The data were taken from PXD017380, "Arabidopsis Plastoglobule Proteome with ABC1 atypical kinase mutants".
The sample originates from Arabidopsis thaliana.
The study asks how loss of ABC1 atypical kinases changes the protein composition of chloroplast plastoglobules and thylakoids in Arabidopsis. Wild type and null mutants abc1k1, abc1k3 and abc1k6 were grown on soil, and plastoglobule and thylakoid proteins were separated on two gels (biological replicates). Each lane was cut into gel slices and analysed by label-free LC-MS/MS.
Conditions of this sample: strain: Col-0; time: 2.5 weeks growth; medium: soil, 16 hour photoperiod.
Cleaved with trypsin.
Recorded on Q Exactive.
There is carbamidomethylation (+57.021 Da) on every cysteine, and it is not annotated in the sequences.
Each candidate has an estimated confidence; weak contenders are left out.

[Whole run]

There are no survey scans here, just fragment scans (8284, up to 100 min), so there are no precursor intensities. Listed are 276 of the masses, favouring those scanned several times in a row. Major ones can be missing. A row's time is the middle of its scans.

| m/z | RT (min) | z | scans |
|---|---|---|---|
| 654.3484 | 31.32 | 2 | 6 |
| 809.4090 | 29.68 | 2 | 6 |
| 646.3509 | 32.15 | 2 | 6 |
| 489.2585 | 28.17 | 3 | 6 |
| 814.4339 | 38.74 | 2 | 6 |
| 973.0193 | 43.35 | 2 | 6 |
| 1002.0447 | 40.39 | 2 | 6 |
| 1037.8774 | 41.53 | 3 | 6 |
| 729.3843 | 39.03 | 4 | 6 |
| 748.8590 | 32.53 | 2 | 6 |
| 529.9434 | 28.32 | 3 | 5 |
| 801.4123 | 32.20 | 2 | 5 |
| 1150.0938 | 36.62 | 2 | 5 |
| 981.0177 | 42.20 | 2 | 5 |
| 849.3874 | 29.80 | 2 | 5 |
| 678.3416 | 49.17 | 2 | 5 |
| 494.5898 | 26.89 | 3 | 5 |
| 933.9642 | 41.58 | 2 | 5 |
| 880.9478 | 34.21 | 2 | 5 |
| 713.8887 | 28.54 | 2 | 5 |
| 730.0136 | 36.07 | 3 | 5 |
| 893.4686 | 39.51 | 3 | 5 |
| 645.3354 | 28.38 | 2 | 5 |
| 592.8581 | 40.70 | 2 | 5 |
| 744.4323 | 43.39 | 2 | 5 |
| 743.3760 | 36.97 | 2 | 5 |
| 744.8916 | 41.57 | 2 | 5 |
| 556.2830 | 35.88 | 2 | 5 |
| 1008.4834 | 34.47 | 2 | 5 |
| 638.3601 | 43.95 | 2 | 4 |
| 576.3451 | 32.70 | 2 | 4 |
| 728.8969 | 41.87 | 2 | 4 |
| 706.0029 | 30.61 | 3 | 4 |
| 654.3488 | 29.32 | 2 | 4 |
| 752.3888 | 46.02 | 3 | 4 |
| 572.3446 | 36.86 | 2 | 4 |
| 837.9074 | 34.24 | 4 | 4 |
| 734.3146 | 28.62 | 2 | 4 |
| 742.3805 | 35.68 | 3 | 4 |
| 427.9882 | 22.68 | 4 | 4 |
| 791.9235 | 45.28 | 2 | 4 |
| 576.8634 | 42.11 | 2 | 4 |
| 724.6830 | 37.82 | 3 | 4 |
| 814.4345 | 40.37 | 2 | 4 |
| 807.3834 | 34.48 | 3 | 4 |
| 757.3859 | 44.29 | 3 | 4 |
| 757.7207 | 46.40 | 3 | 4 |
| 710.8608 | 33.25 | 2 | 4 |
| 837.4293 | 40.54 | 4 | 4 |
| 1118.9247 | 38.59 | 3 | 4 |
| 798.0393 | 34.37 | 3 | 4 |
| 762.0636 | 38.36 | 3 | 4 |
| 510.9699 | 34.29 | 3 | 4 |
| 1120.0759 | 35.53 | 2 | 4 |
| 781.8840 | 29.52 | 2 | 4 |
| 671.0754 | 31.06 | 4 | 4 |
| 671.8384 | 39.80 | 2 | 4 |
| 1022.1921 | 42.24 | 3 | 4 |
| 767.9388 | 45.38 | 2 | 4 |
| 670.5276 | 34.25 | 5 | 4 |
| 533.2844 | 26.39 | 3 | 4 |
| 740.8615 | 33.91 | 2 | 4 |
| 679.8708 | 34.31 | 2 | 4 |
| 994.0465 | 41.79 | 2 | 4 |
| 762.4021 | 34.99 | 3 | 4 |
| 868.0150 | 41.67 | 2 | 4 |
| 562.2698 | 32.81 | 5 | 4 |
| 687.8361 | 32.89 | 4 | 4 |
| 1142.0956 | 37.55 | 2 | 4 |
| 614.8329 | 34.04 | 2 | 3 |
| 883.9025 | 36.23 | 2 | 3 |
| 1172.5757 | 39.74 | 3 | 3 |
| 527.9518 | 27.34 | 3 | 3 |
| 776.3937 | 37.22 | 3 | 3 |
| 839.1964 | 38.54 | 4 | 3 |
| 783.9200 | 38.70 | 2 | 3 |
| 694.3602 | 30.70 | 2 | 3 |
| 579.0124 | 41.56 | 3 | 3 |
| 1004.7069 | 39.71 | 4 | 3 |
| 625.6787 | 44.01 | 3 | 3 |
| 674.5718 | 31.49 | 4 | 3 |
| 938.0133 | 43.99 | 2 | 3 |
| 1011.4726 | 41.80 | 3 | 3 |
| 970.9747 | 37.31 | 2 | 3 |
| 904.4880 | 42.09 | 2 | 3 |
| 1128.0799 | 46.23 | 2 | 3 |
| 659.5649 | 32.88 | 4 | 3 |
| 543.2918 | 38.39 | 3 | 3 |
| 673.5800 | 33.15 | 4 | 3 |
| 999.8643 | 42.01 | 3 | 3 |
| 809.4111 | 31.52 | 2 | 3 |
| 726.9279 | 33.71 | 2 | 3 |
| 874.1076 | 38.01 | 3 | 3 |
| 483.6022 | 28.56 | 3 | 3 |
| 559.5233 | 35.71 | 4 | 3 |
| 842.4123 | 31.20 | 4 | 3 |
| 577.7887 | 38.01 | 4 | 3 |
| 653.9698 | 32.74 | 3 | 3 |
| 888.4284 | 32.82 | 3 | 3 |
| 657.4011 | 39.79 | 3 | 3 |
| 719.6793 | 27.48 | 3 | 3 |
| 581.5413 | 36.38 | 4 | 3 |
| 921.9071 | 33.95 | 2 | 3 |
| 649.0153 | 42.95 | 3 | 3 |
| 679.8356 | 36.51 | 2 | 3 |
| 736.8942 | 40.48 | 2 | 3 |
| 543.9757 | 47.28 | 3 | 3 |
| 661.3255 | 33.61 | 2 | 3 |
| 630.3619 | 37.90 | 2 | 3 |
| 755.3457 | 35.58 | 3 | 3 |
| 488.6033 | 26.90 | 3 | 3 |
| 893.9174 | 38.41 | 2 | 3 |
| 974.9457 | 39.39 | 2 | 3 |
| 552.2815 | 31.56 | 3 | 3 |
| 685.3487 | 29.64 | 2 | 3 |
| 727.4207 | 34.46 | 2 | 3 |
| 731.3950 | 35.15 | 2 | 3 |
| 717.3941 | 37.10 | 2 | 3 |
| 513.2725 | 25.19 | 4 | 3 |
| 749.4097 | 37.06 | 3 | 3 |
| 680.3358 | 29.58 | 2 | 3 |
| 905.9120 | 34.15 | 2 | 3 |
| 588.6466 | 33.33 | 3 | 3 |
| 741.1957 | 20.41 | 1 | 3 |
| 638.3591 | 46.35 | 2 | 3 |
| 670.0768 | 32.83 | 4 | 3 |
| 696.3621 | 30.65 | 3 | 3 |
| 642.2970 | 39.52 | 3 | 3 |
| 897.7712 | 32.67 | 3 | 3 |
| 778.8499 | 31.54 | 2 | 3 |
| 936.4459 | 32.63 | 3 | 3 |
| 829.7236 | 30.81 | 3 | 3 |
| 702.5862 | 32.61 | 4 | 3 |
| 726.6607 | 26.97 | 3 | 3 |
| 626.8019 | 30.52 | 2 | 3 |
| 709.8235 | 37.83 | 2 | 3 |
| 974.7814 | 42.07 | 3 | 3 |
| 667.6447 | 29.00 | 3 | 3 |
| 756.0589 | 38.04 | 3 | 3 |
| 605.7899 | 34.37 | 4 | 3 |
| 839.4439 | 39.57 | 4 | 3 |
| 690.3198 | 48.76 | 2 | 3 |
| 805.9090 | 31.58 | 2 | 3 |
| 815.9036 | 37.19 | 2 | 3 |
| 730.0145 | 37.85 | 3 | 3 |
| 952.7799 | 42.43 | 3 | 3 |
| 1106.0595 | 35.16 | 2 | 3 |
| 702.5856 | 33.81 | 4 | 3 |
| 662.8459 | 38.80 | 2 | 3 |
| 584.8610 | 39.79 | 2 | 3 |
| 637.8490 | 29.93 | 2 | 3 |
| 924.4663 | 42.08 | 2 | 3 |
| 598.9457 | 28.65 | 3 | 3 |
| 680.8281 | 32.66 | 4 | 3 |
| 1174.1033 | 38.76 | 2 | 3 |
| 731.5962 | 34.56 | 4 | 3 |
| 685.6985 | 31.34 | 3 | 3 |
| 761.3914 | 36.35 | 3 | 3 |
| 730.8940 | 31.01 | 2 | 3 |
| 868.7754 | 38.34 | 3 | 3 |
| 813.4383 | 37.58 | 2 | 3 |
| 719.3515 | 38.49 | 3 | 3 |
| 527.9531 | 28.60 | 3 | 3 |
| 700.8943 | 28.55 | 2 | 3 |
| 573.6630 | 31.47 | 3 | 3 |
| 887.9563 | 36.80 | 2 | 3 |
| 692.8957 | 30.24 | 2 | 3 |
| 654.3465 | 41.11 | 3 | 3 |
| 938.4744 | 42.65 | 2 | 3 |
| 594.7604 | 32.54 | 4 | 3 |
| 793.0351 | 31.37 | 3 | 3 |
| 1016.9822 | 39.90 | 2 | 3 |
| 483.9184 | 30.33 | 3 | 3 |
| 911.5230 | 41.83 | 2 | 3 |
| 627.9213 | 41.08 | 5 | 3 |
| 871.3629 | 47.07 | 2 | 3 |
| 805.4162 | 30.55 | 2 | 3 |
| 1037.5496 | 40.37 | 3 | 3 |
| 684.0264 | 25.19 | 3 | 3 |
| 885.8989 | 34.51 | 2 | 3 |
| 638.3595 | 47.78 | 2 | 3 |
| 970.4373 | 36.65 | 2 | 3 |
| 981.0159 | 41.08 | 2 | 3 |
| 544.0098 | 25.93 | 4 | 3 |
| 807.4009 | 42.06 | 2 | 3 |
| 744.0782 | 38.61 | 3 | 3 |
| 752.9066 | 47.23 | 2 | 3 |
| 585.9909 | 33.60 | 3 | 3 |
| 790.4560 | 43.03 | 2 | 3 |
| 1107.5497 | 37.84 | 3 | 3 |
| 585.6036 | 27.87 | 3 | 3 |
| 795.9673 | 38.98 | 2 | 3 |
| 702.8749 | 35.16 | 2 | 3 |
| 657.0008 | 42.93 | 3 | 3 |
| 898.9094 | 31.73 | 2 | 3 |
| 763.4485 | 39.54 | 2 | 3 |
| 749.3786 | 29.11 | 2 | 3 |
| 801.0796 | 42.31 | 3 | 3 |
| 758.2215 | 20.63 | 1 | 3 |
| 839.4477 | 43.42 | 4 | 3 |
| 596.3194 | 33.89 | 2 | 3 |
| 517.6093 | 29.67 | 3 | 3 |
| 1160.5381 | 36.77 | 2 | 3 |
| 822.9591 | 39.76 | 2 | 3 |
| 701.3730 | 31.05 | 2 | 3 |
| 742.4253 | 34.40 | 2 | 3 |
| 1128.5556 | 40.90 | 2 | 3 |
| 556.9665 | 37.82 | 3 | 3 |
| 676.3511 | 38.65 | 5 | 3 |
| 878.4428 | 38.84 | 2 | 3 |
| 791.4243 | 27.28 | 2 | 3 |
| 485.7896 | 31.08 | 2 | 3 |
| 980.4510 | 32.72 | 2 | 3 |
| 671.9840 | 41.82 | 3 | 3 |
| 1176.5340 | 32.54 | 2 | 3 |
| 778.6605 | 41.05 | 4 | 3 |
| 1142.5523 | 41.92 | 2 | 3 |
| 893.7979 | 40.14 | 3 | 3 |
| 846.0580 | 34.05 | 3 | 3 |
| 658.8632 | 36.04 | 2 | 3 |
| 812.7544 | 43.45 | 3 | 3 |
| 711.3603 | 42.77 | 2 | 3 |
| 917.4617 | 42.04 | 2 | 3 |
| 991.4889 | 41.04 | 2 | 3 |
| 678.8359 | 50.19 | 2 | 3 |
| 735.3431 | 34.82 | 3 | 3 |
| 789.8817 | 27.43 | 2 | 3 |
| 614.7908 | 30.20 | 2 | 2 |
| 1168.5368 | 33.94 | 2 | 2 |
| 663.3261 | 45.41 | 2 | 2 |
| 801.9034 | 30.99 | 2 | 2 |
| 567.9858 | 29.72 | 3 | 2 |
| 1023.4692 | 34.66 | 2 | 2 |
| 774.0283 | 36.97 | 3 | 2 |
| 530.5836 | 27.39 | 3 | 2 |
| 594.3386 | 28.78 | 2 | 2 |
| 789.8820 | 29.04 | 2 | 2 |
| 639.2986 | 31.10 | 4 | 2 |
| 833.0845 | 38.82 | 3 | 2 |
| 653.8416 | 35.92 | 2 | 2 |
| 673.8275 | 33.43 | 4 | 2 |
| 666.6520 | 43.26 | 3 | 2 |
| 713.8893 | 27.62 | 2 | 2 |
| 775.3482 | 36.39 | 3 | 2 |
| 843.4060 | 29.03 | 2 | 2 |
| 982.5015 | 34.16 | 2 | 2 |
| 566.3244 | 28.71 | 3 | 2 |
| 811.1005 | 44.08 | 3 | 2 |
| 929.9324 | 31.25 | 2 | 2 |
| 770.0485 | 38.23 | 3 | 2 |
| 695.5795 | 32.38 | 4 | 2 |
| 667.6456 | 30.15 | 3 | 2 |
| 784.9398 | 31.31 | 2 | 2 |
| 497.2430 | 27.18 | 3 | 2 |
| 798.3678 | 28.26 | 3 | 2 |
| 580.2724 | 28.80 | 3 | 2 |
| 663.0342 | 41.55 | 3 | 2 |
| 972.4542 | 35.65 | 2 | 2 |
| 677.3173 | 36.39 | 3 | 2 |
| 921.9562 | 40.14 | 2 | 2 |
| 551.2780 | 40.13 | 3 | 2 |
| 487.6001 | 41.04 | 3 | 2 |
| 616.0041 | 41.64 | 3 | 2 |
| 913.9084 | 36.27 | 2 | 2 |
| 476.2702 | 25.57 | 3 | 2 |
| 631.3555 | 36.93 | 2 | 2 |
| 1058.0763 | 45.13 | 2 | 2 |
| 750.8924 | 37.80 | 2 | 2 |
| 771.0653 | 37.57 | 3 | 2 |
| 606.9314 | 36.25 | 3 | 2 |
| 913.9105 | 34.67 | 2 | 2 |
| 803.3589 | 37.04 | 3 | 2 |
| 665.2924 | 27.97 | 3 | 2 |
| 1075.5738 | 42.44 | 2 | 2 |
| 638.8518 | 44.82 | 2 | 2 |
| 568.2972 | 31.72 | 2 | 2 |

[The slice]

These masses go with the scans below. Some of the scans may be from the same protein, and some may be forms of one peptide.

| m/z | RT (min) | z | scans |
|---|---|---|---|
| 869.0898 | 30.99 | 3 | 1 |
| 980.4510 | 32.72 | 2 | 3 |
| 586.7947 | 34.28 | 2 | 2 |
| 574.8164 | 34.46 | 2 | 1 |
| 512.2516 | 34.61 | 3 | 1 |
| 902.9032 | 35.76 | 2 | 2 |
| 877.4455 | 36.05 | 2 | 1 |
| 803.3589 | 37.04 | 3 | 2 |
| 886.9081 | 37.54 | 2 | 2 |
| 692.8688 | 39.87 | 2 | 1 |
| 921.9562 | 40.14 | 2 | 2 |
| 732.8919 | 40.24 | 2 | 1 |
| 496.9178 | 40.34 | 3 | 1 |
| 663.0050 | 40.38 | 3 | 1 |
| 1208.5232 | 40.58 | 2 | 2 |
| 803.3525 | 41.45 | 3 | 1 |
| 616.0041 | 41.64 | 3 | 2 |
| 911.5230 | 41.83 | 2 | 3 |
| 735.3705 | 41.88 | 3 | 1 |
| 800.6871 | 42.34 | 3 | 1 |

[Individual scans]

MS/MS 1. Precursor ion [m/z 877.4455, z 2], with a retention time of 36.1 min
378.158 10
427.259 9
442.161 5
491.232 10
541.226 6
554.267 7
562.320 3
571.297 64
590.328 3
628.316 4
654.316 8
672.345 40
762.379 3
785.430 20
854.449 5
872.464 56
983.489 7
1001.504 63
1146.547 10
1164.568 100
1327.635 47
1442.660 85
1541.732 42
Labelled peaks:
427.26  b4
442.16  internal DYY
554.27  y6-NH3
571.30  y6
672.35  y7
785.43  y8
854.45  y9-H2O
872.46  y9
983.49  y10-H2O
1001.50  y10
1164.57  y11
1327.64  y12
1442.66  y13
1541.73  y14
Proposed peptide: VLVDYYESLTPAGNGR, firm, 99%
Protein: ATP sulfurylase 1, chloroplastic (APS1, Q9LIK9)

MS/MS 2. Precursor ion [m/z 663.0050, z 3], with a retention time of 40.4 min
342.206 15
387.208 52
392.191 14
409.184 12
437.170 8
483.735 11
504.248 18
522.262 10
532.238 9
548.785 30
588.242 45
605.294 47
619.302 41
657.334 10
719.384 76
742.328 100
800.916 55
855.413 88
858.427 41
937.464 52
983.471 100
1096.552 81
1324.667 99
Labelled peaks:
342.21  internal IDL
437.17  internal GTDY
532.24  b5-H2O
548.79  y8^2
588.24  y4-NH3
657.33  prec-NH3^3
719.38  y11^2
742.33  y5
800.92  b13^2
855.41  y6
858.43  y13^2
937.46  y15^2
983.47  y7
1096.55  y8
1324.67  y10
Proposed peptide: LGTDYIDLLQIHW[+31.9898]PDR, good, 90%
Protein: F19P19.12 protein (F19P19.12, P93818)

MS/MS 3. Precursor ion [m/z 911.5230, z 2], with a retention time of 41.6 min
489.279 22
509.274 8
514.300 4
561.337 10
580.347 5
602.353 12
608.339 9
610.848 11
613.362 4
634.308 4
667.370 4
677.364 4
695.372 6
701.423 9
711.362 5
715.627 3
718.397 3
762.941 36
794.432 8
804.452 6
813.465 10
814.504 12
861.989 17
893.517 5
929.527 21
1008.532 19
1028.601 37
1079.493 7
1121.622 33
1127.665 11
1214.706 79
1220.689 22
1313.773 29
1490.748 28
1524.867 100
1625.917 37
Labelled peaks:
509.27  b5
580.35  a6
602.35  y5
608.34  b6
677.36  b7-H2O
695.37  b7
701.42  y6
762.94  y14^2
794.43  b8
804.45  y15-H2O^2
813.47  y15^2
814.50  y7
861.99  y16^2
893.52  b9
929.53  y8
1008.53  b10
1028.60  y9
1121.62  b11
1127.67  y10
1214.71  y11
1220.69  b12
1313.77  y12
1524.87  y14
1625.92  y15
Proposed peptide: VPTPNVSVVDLVINVEK, firm, 99%
Protein: Glyceraldehyde-3-phosphate dehydrogenase GAPB, chloroplastic (GAPB, P25857)

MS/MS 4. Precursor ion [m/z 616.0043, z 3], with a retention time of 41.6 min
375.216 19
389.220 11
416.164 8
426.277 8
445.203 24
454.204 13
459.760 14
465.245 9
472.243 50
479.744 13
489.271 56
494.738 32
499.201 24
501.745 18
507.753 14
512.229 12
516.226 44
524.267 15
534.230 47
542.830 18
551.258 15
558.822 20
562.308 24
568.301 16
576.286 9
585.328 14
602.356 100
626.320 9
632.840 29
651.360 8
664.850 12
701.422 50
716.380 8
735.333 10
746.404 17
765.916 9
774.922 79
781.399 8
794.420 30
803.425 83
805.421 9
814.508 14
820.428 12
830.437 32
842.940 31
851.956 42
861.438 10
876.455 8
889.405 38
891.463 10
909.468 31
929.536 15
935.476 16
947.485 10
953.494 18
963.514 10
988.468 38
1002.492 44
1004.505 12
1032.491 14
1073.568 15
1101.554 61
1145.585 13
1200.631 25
Labelled peaks:
472.24  y4-NH3
489.27  y4
585.33  y5-NH3
602.36  y5
701.42  y6
765.92  y14-H2O^2
774.92  y14^2
814.51  y7
935.48  y8-H2O
953.49  y8
1004.51  a10
1032.49  b10
1145.59  b11
Proposed peptide: VPTPNVSVVDLVINVEK, carrying an aluminium ion in place of three protons (+23.958 Da) at an undetermined site, tentative, 40%; or other, tentative, 60%
Protein: Glyceraldehyde-3-phosphate dehydrogenase GAPB, chloroplastic (GAPB, P25857), if the peptide is right

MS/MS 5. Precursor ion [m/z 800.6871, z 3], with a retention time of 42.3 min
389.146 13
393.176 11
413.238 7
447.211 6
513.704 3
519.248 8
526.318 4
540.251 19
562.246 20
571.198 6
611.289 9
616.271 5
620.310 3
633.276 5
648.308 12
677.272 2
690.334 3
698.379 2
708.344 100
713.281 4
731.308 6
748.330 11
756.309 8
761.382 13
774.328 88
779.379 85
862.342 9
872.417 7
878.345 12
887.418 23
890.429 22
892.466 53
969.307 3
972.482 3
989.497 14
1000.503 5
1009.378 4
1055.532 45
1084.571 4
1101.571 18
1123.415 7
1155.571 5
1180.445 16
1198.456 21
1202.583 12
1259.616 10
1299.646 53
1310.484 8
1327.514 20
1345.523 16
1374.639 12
Labelled peaks:
389.15  b3-NH3
393.18  y3
447.21  internal PAFM
540.25  y4
611.29  y5
616.27  b5-H2O
690.33  y6-H2O
708.34  y6
731.31  b6-NH3
748.33  b6
779.38  y7
862.34  b7-NH3
892.47  y8
1009.38  b8-NH3
1055.53  y9
1123.42  b9-H2O
1180.45  b10-H2O
1198.46  b10
1202.58  y10
1259.62  y11
1327.51  b11-H2O
1345.52  b11
1374.64  y12
Proposed peptide: QYNLDNMM[+15.9949]DGFYIAPAFMDK, fair, 75%; or QYNLDNM[+15.9949]MDGFYIAPAFMDK, speculative, 25%
The fragments leave the site open.
Protein: Ribulose bisphosphate carboxylase/oxygenase activase, chloroplastic (RCA, P10896)
Further peaks fit a co-eluting peptide: QYADAVIEVLPTTLIPDDNEGK, 3+, precursor 801.08. Ions: y5 562.25, y6 677.27, b7 761.38, y7 774.33, y8 887.42, b8 890.43, b9 989.50, y9 1000.50, y12 1299.65

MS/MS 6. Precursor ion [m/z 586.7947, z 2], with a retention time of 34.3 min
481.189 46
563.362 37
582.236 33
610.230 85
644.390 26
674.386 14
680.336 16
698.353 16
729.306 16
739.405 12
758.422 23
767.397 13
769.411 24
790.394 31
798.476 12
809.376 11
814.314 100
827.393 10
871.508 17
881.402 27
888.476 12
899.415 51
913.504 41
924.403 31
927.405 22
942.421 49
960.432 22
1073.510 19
Labelled peaks:
481.19  b4
563.36  y5
582.24  a5
610.23  b5
674.39  y6-H2O
814.31  b7
899.42  a8
927.41  b8
942.42  y8-H2O
960.43  y8
1073.51  y9
Proposed peptide: VLDEEFGIVK and an aluminium ion in place of three protons (+23.958 Da), position not fixed by the fragments, good, 90%
Protein: Glyceraldehyde-3-phosphate dehydrogenase GAPB, chloroplastic (GAPB, P25857)

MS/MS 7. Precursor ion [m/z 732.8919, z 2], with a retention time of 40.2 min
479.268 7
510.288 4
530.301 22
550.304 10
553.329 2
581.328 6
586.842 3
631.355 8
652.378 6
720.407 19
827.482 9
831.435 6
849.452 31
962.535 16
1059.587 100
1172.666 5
Labelled peaks:
479.27  y4
530.30  y10^2
550.30  y5
581.33  internal PIEGLA
586.84  y11^2
720.41  y7
831.44  y8-H2O
849.45  y8
962.54  y9
1059.59  y10
1172.67  y11
Proposed peptide: EYLPIEGLAAFNK, firm, 99%
Protein: Aspartate aminotransferase, chloroplastic (ASP5, P46248)

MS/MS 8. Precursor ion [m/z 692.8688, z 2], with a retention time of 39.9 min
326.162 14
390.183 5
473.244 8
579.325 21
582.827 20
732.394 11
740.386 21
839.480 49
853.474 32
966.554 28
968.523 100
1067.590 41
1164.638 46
Labelled peaks:
473.24  internal PVEF
579.33  y4
582.83  y9^2
839.48  y6
968.52  y7
1067.59  y8
1164.64  y9
Proposed peptide: GYPVEFLIQYR, firm, 99%
Protein: NADH dehydrogenase [ubiquinone] 1 alpha subcomplex subunit 9, mitochondrial (At2g20360, Q9SK66)

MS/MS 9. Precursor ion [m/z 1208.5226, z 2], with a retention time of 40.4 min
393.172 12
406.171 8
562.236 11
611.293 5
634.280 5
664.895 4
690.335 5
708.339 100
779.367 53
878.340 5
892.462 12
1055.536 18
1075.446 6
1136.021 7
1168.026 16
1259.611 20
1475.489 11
Labelled peaks:
406.17  b3
562.24  internal PAFMD
611.29  y5
634.28  b5
690.34  y6-H2O
708.34  y6
779.37  y7
878.34  b7-NH3
892.46  y8
1055.54  y9
1259.61  y11
Proposed peptide: QYNLDNM[+15.9949]M[+15.9949]DGFYIAPAFMDK, good, 90%
Protein: Ribulose bisphosphate carboxylase/oxygenase activase, chloroplastic (RCA, P10896)

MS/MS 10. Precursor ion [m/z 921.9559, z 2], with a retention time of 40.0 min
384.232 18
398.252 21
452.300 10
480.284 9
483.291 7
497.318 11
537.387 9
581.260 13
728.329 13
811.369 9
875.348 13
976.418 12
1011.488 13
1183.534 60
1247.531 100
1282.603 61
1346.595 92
Labelled peaks:
480.28  b5-NH3
497.32  b5
581.26  y4
728.33  y5
811.37  y6-CH4SO
875.35  y6
976.42  y7
1011.49  y8-CH4SO
1183.53  y10-CH4SO
1247.53  y10
1282.60  y11-CH4SO
1346.60  y11
Proposed peptide: IVANVVGDVTM[+15.9949]FSEW[+31.9898]K, tentative, 40%; or other, tentative, 60%
Protein: Aspartate aminotransferase, chloroplastic (ASP5, P46248), if the peptide is right

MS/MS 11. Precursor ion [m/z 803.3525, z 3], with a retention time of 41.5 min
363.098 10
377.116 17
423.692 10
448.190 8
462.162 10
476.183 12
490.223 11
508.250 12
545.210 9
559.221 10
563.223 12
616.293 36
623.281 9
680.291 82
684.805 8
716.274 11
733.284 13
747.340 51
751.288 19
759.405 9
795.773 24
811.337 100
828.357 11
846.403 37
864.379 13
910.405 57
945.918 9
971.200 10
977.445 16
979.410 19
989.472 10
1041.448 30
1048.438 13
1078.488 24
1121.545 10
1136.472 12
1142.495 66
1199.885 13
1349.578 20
Labelled peaks:
363.10  b3
462.16  b4
508.25  y4
616.29  y6-CH4SO
623.28  y5
680.29  y6
733.28  b7-H2O
747.34  y7-CH4SO
751.29  b7
811.34  y7
846.40  y8-CH4SO
864.38  b8
910.41  y8
977.45  y9-CH4SO
979.41  b9
1041.45  y9
1048.44  b10-H2O
1142.50  y10
1349.58  b13-H2O
Proposed peptide: CSDVSTTIDSSLTMVMGDDM[+15.9949]VK, firm, 99%
Protein: Glyceraldehyde-3-phosphate dehydrogenase GAPB, chloroplastic (GAPB, P25857)

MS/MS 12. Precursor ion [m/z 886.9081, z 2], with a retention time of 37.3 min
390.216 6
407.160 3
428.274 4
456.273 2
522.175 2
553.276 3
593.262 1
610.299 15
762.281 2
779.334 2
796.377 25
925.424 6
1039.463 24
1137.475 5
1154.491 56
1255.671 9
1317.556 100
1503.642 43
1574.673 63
Labelled peaks:
390.22  y3
553.28  y4
610.30  y5
796.38  y6
925.42  y7
1039.46  y8
1137.48  y9-NH3
1154.49  y9
1317.56  y10
1503.64  y11
1574.67  y12
Proposed peptide: VVAWYDNEWGYSQR, firm, 99%
Protein: Glyceraldehyde-3-phosphate dehydrogenase GAPB, chloroplastic (GAPB, P25857)

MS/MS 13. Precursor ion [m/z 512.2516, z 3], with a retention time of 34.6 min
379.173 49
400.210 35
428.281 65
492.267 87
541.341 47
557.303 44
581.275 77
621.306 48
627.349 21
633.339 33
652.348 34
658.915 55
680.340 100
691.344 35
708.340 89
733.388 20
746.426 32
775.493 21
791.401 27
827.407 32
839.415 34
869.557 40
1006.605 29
Labelled peaks:
379.17  y3
492.27  y4
557.30  y5-CH4SO
581.28  b6
621.31  y5
652.35  a7
680.34  b7
708.34  y6
827.41  b8
Proposed peptide: GGSLHEVFSELM[+15.9949]GR, good, 90%
Protein: Pyruvate dehydrogenase E1 component subunit alpha-1, mitochondrial (E1 ALPHA, P52901)

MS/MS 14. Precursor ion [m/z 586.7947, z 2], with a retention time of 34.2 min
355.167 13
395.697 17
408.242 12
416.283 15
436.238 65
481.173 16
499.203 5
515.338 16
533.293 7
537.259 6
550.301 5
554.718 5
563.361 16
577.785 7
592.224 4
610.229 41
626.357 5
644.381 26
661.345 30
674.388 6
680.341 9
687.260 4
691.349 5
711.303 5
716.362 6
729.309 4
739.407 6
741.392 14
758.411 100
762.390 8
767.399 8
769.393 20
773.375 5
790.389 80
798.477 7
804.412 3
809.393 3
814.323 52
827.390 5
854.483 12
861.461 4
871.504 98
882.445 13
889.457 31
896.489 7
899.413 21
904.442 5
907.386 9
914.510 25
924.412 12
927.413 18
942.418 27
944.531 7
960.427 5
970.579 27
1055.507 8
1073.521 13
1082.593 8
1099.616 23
The same precursor as scan 6 and at about the same time. A modification may sit on another residue here, which would move the fragments between the two sites. Shared peaks include that scan's b5, b7, b8, y5, y8 and y9.
Labelled peaks:
416.28  y4
537.26  y9^2
563.36  y5
577.79  prec-H2O^2
592.22  b5-H2O
610.23  b5
716.36  y6
814.32  b7
827.39  y7-H2O
899.41  a8
927.41  b8
942.42  y8-H2O
960.43  y8
1055.51  y9-H2O
1073.52  y9
Proposed peptide: VLDEEFGIVK plus an aluminium ion in place of three protons (+23.958 Da), site not determined, good, 90%
Protein: Glyceraldehyde-3-phosphate dehydrogenase GAPB, chloroplastic (GAPB, P25857)

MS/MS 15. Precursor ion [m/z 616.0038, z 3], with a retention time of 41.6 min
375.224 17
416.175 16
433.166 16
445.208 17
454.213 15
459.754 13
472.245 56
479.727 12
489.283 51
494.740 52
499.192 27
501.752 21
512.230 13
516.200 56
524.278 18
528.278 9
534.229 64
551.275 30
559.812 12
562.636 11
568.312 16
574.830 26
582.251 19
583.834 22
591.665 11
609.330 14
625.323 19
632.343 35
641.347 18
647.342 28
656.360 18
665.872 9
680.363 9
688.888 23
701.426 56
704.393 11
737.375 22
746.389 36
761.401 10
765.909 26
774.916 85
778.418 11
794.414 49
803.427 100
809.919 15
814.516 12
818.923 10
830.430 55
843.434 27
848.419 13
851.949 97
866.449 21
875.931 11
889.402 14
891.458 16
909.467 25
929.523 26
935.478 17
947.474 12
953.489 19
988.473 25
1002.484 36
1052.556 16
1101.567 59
Labelled peaks:
375.22  y3
472.25  y4-NH3
701.43  y6
765.91  y14-H2O^2
774.92  y14^2
935.48  y8-H2O
953.49  y8
1052.56  y9
Proposed peptide: VPTPNVSVVDLVINVEK with an aluminium ion in place of three protons (+23.958 Da); the site is not settled, tentative, 40%; or other, tentative, 60%
Protein: Glyceraldehyde-3-phosphate dehydrogenase GAPB, chloroplastic (GAPB, P25857), if the peptide is right

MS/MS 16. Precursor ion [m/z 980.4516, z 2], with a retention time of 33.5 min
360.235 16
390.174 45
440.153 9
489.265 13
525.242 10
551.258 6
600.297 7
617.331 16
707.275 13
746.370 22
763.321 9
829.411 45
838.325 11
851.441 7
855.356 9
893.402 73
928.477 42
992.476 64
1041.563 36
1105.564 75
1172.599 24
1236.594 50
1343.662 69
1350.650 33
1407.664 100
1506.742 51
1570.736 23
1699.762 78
Labelled peaks:
390.17  b3
440.15  internal M[+15.9949]EY
489.27  y4
600.30  y5-NH3
617.33  y5
707.28  b6-NH3
746.37  y6
829.41  y7-CH4SO
838.33  b7-NH3
893.40  y7
928.48  y8-CH4SO
992.48  y8
1041.56  y9-CH4SO
1105.56  y9
1172.60  y10-CH4SO
1236.59  y10
1343.66  y12-CH4SO
1350.65  y11
1407.66  y12
1570.74  y13
1699.76  y14
Proposed peptide: LM[+15.9949]EYGNMLVM[+15.9949]EQENVK, firm, 99%
Protein: Ribulose bisphosphate carboxylase/oxygenase activase, chloroplastic (RCA, P10896)

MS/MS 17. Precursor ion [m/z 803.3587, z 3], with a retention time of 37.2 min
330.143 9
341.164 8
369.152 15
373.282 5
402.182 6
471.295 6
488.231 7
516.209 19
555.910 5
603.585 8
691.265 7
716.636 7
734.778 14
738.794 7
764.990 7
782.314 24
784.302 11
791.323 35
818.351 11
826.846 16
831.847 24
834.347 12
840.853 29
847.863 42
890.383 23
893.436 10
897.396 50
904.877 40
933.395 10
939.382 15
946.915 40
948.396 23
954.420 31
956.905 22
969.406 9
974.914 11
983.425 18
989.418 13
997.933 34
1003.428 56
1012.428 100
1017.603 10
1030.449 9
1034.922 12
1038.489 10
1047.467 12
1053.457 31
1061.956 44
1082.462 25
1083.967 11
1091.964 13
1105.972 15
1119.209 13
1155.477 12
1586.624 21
Labelled peaks: nothing assigned
Proposed peptide: unassigned

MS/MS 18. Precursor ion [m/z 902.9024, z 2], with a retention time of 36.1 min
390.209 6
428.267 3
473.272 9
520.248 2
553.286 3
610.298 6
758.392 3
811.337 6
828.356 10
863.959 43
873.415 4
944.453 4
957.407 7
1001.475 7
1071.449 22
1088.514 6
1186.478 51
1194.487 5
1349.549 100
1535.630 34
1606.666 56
Against scan 12, the neutral mass is about 31.99 Da heavier. The peaks in common include scan 12's y3 and y5. Moved by the same mass: that scan's y6 to 828.36, y7 to 957.41, y8 to 1071.45, y9 to 1186.48, y10 to 1349.55.
Labelled peaks:
390.21  y3
610.30  y5
811.34  y6-NH3
828.36  y6
957.41  y7
1071.45  y8
1186.48  y9
1349.55  y10
1535.63  y11
1606.67  y12
Proposed peptide: VVAWYDNEW[+31.9898]GYSQR, good, 90%
Protein: Glyceraldehyde-3-phosphate dehydrogenase GAPB, chloroplastic (GAPB, P25857)

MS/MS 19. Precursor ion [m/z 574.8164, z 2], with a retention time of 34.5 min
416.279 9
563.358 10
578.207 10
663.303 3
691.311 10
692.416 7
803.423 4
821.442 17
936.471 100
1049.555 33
Against scan 6, the neutral mass is about 23.96 Da lighter. Recurring here: that scan's y5. Moved by the same mass: scan 6's y8 to 936.47, y9 to 1049.56.
Labelled peaks:
563.36  y5
821.44  y7
936.47  y8
1049.56  y9
Proposed peptide: VLDEEFGIVK, firm, 99%
Protein: Glyceraldehyde-3-phosphate dehydrogenase GAPB, chloroplastic (GAPB, P25857)

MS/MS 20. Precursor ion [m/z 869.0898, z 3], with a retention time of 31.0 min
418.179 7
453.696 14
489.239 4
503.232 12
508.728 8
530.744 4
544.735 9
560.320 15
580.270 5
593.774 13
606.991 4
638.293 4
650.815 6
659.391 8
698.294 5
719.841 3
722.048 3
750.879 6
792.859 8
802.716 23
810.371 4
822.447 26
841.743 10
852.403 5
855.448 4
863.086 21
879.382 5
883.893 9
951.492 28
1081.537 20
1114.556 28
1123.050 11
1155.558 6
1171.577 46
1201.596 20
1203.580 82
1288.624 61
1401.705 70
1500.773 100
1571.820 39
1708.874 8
Labelled peaks:
508.73  b10-H2O^2
544.74  b11-NH3^2
560.32  y5
593.77  b12-H2O^2
650.82  b13-NH3^2
659.39  y6
750.88  y13^2
822.45  y7
863.09  prec-H2O^3
879.38  b9-H2O
883.89  b17-NH3^2
951.49  y8
1081.54  y20^2
1114.56  y9
1171.58  y22-CH4SO^2
1201.60  y10
1203.58  y22^2
1288.62  y11
1401.71  y12
1500.77  y13
1571.82  y14
1708.87  y15
Proposed peptide: QAPM[+15.9949]GTGTHHAVLSSYEYVSQGLR, good, 95%; or QAP[+15.9949]MGTGTHHAVLSSYEYVSQGLR, speculative, 5%
The fragments leave the site open.
Protein: Ribulose bisphosphate carboxylase/oxygenase activase, chloroplastic (RCA, P10896)

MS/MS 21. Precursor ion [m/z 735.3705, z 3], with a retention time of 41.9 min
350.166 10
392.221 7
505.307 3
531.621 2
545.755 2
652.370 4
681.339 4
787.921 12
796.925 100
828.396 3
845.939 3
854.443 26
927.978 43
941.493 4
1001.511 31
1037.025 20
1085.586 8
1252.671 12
Labelled peaks:
392.22  y4
505.31  y5
652.37  y6
681.34  internal PSRPQD
787.92  y14-H2O^2
796.93  y14^2
845.94  y15-NH3^2
854.44  y15^2
927.98  y16^2
1001.51  y17^2
1037.03  y18^2
1252.67  y11
Proposed peptide: MAFFDPSRPQDFLFISGTK, firm, 99%
Protein: ATP sulfurylase 1, chloroplastic (APS1, Q9LIK9)

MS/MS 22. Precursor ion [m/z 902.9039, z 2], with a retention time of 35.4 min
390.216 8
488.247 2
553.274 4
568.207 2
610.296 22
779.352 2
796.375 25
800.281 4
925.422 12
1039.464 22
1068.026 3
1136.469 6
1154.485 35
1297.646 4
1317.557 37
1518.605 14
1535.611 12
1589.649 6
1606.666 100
Same precursor as scan 18. A modification may sit on another residue here, which would move the fragments between the two sites. Shared peaks include that scan's y3, y5, y11 and y12.
Labelled peaks:
390.22  y3
488.25  b4
553.27  y4
568.21  internal AW[+31.9898]YD
610.30  y5
779.35  y6-NH3
796.38  y6
925.42  y7
1039.46  y8
1136.47  y9-H2O
1154.49  y9
1317.56  y10
1518.61  y11-NH3
1535.61  y11
1589.65  y12-NH3
1606.67  y12
Proposed peptide: VVAW[+31.9898]YDNEWGYSQR, good, 90%
Protein: Glyceraldehyde-3-phosphate dehydrogenase GAPB, chloroplastic (GAPB, P25857)

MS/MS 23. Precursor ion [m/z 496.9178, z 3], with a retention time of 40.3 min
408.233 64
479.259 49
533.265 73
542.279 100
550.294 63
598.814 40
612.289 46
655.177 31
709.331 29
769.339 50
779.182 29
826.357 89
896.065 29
Compared with scan 7, this peptide measures about 23.96 Da heavier. Recurring here: scan 7's y4 and y5. Shifted by that mass, divided by the ion's charge: that scan's y10^2 to 542.28, y11^2 to 598.81.
Labelled peaks:
479.26  y4
533.27  y5-NH3
542.28  y10^2
550.29  y5
598.81  y11^2
769.34  b6
826.36  b7
Proposed peptide: EYLPIEGLAAFNK with an aluminium ion in place of three protons (+23.958 Da) (unlocalised), good, 90%
Protein: Aspartate aminotransferase, chloroplastic (ASP5, P46248)

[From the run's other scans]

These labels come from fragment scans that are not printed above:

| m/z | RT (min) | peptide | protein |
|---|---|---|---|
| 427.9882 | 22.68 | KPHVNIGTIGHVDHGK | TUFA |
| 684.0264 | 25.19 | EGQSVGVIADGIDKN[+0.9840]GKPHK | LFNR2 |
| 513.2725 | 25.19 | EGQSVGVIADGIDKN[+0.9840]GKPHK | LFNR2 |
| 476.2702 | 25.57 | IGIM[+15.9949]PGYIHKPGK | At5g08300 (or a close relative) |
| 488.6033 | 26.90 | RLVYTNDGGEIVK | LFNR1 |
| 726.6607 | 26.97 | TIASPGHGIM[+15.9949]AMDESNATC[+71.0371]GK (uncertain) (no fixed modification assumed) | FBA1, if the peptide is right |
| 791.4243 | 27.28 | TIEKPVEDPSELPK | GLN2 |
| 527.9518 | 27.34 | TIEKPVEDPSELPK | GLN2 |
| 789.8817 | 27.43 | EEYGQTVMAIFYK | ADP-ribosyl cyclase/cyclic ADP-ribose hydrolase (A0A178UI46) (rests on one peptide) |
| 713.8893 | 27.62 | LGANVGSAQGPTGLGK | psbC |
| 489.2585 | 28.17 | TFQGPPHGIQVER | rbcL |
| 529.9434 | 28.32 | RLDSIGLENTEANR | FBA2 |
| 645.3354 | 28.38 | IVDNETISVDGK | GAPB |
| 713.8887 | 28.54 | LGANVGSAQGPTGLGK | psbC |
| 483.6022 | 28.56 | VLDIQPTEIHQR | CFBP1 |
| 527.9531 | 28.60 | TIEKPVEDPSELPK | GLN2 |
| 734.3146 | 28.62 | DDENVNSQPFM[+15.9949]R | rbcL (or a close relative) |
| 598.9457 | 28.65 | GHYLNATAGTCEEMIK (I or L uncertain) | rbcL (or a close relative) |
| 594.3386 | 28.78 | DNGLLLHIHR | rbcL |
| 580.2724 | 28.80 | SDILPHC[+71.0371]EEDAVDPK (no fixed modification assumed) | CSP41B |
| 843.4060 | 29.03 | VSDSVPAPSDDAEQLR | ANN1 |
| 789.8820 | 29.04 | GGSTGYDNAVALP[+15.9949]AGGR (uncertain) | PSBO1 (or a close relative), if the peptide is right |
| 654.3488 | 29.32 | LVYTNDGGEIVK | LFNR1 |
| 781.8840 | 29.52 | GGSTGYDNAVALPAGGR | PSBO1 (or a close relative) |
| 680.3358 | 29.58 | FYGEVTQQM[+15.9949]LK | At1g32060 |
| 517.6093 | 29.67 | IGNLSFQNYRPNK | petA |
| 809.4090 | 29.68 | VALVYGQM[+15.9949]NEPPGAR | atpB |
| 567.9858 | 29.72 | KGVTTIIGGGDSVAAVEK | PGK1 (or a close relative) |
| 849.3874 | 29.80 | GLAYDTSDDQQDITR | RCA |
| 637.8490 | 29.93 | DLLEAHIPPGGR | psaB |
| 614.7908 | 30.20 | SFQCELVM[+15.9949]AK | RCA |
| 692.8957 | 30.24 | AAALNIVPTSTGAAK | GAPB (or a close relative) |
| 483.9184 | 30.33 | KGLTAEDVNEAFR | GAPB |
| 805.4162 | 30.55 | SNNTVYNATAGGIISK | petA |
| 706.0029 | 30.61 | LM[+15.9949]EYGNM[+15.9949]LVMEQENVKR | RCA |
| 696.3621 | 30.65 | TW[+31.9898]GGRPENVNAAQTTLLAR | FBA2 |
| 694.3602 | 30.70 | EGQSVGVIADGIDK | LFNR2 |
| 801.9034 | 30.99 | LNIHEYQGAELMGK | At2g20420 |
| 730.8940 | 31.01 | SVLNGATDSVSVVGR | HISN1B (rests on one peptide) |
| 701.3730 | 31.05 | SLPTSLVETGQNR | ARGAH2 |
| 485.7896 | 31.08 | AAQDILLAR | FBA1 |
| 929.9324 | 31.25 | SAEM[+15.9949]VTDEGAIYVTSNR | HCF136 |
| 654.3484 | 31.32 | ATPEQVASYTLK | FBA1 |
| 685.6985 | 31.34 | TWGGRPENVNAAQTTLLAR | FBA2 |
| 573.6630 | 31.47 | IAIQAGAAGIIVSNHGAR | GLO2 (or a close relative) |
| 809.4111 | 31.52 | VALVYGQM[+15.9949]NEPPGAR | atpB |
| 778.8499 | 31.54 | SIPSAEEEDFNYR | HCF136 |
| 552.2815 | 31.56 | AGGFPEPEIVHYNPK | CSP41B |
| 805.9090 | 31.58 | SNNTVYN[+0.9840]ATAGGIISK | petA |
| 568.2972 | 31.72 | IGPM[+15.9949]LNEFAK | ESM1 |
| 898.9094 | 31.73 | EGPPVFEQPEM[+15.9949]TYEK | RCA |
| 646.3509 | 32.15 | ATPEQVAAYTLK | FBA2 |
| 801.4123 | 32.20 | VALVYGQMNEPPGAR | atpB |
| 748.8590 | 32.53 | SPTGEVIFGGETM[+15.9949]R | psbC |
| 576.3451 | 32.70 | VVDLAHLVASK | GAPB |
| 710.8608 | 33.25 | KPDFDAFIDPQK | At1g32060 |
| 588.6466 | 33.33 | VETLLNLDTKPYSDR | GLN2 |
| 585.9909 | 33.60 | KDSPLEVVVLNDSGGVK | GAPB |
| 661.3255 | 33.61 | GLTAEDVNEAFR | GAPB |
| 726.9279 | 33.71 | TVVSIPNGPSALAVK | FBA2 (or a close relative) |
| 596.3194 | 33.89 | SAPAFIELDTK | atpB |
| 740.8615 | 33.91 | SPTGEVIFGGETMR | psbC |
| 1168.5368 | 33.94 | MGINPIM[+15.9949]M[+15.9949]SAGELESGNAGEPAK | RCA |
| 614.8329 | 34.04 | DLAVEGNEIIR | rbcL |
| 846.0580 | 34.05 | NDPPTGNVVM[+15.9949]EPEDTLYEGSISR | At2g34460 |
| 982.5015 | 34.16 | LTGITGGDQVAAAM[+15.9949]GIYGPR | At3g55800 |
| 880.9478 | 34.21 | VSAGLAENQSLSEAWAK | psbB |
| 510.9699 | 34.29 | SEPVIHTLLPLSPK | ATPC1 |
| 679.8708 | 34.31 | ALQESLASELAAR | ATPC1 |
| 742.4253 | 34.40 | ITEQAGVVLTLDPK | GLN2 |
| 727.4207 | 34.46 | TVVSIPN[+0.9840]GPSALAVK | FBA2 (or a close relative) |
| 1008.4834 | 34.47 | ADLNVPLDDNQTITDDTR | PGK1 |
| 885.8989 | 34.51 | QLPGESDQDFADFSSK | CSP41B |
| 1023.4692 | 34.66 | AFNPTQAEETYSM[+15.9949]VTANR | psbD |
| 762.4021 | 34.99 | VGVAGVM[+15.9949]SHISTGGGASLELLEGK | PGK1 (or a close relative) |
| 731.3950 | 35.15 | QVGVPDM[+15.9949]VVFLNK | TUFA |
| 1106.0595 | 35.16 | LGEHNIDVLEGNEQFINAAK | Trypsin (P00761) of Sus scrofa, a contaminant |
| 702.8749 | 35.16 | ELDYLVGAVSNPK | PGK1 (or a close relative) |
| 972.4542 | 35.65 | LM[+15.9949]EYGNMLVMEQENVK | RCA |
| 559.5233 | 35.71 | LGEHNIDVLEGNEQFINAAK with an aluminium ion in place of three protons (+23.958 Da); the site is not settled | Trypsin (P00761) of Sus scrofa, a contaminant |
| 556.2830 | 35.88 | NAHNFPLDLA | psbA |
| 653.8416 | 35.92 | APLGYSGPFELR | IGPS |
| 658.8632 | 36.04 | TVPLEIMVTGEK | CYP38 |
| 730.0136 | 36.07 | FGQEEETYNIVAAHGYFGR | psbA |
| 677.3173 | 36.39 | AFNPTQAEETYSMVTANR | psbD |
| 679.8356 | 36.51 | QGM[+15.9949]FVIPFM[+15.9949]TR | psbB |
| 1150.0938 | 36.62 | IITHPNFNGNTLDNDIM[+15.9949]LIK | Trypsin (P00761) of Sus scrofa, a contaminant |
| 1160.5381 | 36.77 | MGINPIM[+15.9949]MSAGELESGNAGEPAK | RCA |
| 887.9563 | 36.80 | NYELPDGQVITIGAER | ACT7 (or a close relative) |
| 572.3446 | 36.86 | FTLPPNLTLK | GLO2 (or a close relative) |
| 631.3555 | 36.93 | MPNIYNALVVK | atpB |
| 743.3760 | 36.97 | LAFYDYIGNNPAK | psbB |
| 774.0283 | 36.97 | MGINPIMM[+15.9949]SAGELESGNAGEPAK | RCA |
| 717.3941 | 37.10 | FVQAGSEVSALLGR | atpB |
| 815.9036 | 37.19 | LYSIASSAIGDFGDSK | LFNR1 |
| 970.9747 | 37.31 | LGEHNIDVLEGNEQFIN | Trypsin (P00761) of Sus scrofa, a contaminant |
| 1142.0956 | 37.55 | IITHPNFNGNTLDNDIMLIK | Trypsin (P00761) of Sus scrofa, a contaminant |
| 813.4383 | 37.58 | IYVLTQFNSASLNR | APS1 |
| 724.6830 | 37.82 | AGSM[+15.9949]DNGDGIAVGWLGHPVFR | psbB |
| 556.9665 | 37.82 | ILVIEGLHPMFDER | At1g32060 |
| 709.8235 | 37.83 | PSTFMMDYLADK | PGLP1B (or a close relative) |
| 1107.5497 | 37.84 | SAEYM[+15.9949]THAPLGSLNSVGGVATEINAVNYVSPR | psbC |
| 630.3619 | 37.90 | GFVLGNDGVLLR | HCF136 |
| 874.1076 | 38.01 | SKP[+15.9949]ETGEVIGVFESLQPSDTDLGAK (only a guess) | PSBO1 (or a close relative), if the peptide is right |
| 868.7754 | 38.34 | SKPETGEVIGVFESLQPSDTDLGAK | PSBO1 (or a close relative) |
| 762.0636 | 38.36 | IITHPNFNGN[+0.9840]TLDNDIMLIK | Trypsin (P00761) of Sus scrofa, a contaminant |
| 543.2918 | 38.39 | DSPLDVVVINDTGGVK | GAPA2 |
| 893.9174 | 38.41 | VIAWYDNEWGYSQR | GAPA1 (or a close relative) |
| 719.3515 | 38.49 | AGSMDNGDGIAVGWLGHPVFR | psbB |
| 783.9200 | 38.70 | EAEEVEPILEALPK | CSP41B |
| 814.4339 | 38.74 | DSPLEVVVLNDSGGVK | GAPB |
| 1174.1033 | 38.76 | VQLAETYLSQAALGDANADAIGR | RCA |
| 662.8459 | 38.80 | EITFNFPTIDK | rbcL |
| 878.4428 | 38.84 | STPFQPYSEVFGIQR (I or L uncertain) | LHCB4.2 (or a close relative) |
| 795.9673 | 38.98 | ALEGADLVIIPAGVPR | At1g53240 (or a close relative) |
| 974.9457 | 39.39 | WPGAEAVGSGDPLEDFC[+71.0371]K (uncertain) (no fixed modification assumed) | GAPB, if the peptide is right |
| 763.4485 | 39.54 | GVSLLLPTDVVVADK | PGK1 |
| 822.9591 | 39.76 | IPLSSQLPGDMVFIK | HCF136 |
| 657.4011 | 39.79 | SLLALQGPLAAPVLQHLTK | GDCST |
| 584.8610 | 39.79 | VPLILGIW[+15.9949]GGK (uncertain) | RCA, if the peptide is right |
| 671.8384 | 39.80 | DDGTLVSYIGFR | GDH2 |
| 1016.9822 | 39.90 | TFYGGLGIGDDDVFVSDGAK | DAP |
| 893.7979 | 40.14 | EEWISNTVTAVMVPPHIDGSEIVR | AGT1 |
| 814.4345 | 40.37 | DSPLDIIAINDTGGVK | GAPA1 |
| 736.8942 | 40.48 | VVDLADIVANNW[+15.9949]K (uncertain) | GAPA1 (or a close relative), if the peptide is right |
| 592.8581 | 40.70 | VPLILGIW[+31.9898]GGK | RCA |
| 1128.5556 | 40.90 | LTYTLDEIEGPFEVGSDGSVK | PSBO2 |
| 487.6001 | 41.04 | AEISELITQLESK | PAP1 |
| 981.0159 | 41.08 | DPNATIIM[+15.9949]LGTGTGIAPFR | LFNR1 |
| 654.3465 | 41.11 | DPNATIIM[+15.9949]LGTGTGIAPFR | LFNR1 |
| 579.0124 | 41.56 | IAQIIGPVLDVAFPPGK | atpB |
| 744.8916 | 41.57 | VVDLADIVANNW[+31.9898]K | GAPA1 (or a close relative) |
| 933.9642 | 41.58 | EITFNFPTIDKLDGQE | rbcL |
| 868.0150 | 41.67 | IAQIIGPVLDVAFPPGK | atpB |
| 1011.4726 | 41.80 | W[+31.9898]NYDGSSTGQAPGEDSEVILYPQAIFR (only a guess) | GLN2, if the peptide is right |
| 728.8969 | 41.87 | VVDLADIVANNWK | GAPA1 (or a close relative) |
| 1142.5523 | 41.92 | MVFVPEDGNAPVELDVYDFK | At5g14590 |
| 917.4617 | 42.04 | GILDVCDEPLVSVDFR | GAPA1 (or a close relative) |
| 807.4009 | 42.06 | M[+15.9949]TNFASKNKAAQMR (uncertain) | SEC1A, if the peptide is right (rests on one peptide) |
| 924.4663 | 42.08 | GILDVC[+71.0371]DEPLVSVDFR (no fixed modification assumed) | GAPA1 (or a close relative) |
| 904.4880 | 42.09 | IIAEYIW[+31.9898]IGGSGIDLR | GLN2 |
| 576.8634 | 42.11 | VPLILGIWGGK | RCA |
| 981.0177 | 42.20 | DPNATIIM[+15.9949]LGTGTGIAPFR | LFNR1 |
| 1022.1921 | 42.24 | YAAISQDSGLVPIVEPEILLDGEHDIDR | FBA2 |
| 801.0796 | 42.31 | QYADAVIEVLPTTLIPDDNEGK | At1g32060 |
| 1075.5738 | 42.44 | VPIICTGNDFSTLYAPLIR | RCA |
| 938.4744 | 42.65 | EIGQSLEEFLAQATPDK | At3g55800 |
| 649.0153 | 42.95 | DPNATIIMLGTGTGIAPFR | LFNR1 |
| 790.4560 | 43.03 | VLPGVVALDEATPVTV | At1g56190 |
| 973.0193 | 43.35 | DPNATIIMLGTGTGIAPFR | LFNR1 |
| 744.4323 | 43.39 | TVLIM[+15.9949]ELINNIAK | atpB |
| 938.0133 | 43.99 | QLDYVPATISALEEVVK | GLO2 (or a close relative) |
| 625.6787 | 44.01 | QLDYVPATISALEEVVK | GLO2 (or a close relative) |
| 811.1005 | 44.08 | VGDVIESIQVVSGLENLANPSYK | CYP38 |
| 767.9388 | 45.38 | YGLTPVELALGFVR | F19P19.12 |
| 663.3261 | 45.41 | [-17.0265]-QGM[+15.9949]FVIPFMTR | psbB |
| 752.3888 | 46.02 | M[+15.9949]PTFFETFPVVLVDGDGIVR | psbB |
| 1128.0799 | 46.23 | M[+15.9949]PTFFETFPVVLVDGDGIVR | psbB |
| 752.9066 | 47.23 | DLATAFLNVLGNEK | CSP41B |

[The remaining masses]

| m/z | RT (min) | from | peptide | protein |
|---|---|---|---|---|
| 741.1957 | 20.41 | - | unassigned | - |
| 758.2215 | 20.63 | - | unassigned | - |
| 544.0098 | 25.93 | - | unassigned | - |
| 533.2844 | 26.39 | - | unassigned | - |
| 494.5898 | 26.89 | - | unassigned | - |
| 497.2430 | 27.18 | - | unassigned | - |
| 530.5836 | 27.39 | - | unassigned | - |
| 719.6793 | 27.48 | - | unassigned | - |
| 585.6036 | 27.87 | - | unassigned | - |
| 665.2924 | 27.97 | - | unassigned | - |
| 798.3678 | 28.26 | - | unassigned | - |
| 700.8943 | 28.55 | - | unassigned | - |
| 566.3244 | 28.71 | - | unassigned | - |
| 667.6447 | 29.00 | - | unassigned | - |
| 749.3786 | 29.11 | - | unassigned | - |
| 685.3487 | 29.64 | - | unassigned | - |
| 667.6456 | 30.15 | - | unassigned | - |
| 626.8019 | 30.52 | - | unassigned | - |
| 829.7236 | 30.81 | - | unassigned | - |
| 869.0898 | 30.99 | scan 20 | QAPM[+15.9949]GTGTHHAVLSSYEYVSQGLR (site uncertain) | RCA |
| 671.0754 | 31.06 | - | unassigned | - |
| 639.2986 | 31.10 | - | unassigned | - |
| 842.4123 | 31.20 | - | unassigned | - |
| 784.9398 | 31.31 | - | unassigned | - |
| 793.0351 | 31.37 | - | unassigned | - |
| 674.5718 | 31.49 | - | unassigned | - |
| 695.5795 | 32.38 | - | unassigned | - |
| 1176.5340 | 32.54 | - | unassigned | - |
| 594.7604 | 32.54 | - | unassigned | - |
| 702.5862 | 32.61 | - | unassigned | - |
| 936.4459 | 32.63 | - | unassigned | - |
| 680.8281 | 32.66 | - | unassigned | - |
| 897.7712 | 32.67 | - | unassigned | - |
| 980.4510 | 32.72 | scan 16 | LM[+15.9949]EYGNMLVM[+15.9949]EQENVK | RCA |
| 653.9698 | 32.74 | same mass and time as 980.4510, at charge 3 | LM[+15.9949]EYGNMLVM[+15.9949]EQENVK | RCA |
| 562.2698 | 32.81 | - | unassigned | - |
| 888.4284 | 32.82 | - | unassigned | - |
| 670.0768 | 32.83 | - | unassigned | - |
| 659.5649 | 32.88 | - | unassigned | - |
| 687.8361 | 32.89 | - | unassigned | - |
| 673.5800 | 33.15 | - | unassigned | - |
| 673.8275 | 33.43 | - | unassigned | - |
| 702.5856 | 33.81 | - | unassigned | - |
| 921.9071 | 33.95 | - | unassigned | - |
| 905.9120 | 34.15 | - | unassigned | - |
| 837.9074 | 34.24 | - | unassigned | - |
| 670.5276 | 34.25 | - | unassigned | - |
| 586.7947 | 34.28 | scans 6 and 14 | VLDEEFGIVK, carrying an aluminium ion in place of three protons (+23.958 Da) at an undetermined site | GAPB |
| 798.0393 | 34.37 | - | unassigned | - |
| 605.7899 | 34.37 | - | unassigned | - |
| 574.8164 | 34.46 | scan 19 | VLDEEFGIVK | GAPB |
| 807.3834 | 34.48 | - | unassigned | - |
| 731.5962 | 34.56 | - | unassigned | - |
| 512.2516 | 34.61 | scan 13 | GGSLHEVFSELM[+15.9949]GR | E1 ALPHA |
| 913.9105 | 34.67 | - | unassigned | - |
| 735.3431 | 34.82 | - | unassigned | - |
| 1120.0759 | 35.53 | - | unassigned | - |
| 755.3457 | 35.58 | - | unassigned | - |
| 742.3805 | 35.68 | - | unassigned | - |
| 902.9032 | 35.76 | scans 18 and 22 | VVAW[+31.9898]YDNEWGYSQR | GAPB |
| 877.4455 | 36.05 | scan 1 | VLVDYYESLTPAGNGR | APS1 |
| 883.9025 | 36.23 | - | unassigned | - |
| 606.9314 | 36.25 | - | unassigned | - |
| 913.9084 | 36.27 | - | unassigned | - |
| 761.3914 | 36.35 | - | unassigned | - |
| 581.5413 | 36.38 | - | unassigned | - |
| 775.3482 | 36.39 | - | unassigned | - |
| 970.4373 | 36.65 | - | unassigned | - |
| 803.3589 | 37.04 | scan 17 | unassigned | - |
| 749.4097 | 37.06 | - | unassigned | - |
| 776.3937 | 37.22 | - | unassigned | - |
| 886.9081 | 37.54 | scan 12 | VVAWYDNEWGYSQR | GAPB |
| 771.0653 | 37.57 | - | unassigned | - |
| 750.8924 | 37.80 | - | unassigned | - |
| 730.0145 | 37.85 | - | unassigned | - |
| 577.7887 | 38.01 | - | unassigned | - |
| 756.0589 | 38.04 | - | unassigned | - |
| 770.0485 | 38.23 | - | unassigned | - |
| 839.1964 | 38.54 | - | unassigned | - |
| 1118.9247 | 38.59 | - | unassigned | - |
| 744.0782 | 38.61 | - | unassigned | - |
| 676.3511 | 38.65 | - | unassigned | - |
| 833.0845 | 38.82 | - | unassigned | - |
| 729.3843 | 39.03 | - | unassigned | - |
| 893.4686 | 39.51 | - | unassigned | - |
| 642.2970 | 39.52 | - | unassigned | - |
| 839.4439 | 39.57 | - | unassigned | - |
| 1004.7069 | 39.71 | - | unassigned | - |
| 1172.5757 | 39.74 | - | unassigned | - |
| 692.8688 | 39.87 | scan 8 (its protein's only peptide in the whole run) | GYPVEFLIQYR | At2g20360 (rests on one peptide) |
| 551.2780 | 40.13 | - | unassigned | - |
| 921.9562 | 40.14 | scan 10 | IVANVVGDVTM[+15.9949]FSEW[+31.9898]K (only a guess) | ASP5, if the peptide is right |
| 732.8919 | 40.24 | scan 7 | EYLPIEGLAAFNK | ASP5 |
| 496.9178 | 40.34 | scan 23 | EYLPIEGLAAFNK and an aluminium ion in place of three protons (+23.958 Da), position not fixed by the fragments | ASP5 |
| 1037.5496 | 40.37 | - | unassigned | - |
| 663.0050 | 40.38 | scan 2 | LGTDYIDLLQIHW[+31.9898]PDR | F19P19.12 |
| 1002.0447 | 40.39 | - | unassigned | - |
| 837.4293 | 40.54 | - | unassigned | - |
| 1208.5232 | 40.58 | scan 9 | QYNLDNM[+15.9949]M[+15.9949]DGFYIAPAFMDK | RCA |
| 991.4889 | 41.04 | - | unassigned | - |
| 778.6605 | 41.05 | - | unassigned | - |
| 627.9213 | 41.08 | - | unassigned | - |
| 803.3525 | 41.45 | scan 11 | CSDVSTTIDSSLTMVMGDDM[+15.9949]VK | GAPB |
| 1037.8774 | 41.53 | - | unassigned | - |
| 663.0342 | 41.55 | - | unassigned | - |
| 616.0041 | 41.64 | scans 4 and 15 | VPTPNVSVVDLVINVEK with an aluminium ion in place of three protons (+23.958 Da) (unlocalised) (only a guess) | GAPB, if the peptide is right |
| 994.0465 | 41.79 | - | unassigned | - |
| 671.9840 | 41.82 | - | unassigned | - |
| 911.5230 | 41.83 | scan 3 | VPTPNVSVVDLVINVEK | GAPB |
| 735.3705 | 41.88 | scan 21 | MAFFDPSRPQDFLFISGTK | APS1 |
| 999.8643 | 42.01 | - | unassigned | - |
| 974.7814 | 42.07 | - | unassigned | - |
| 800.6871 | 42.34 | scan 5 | QYNLDNMM[+15.9949]DGFYIAPAFMDK (site uncertain) | RCA |
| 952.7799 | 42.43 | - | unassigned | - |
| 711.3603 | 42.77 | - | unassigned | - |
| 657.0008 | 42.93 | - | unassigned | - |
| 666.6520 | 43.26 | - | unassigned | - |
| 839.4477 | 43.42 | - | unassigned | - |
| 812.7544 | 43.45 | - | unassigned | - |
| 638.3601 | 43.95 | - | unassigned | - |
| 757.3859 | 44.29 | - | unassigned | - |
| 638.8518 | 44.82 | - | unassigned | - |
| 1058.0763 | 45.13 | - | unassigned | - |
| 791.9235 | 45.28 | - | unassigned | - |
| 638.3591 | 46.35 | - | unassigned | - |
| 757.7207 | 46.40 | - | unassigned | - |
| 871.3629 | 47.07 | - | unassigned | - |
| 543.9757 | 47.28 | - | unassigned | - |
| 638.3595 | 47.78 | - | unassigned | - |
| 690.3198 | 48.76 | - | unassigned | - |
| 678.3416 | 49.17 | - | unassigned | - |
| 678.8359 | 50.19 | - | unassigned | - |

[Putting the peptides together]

- Scans 1 and 21: 2 peptides of ATP sulfurylase 1, chloroplastic (APS1, Q9LIK9). These scans cover residues 400-418 and 441-456 of its 463 residues.
- Scans 3, 6, 11, 12, 14, 18, 19 and 22: 4 peptides of Glyceraldehyde-3-phosphate dehydrogenase GAPB, chloroplastic (GAPB, P25857). These scans cover residues 246-255, 317-333 and 371-406 of its 447 residues. Scans 4 and 15 may belong here too.
- Scans 5, 9, 16 and 20: 3 peptides of Ribulose bisphosphate carboxylase/oxygenase activase, chloroplastic (RCA, P10896). These scans cover residues 97-140 and 393-408 of its 474 residues.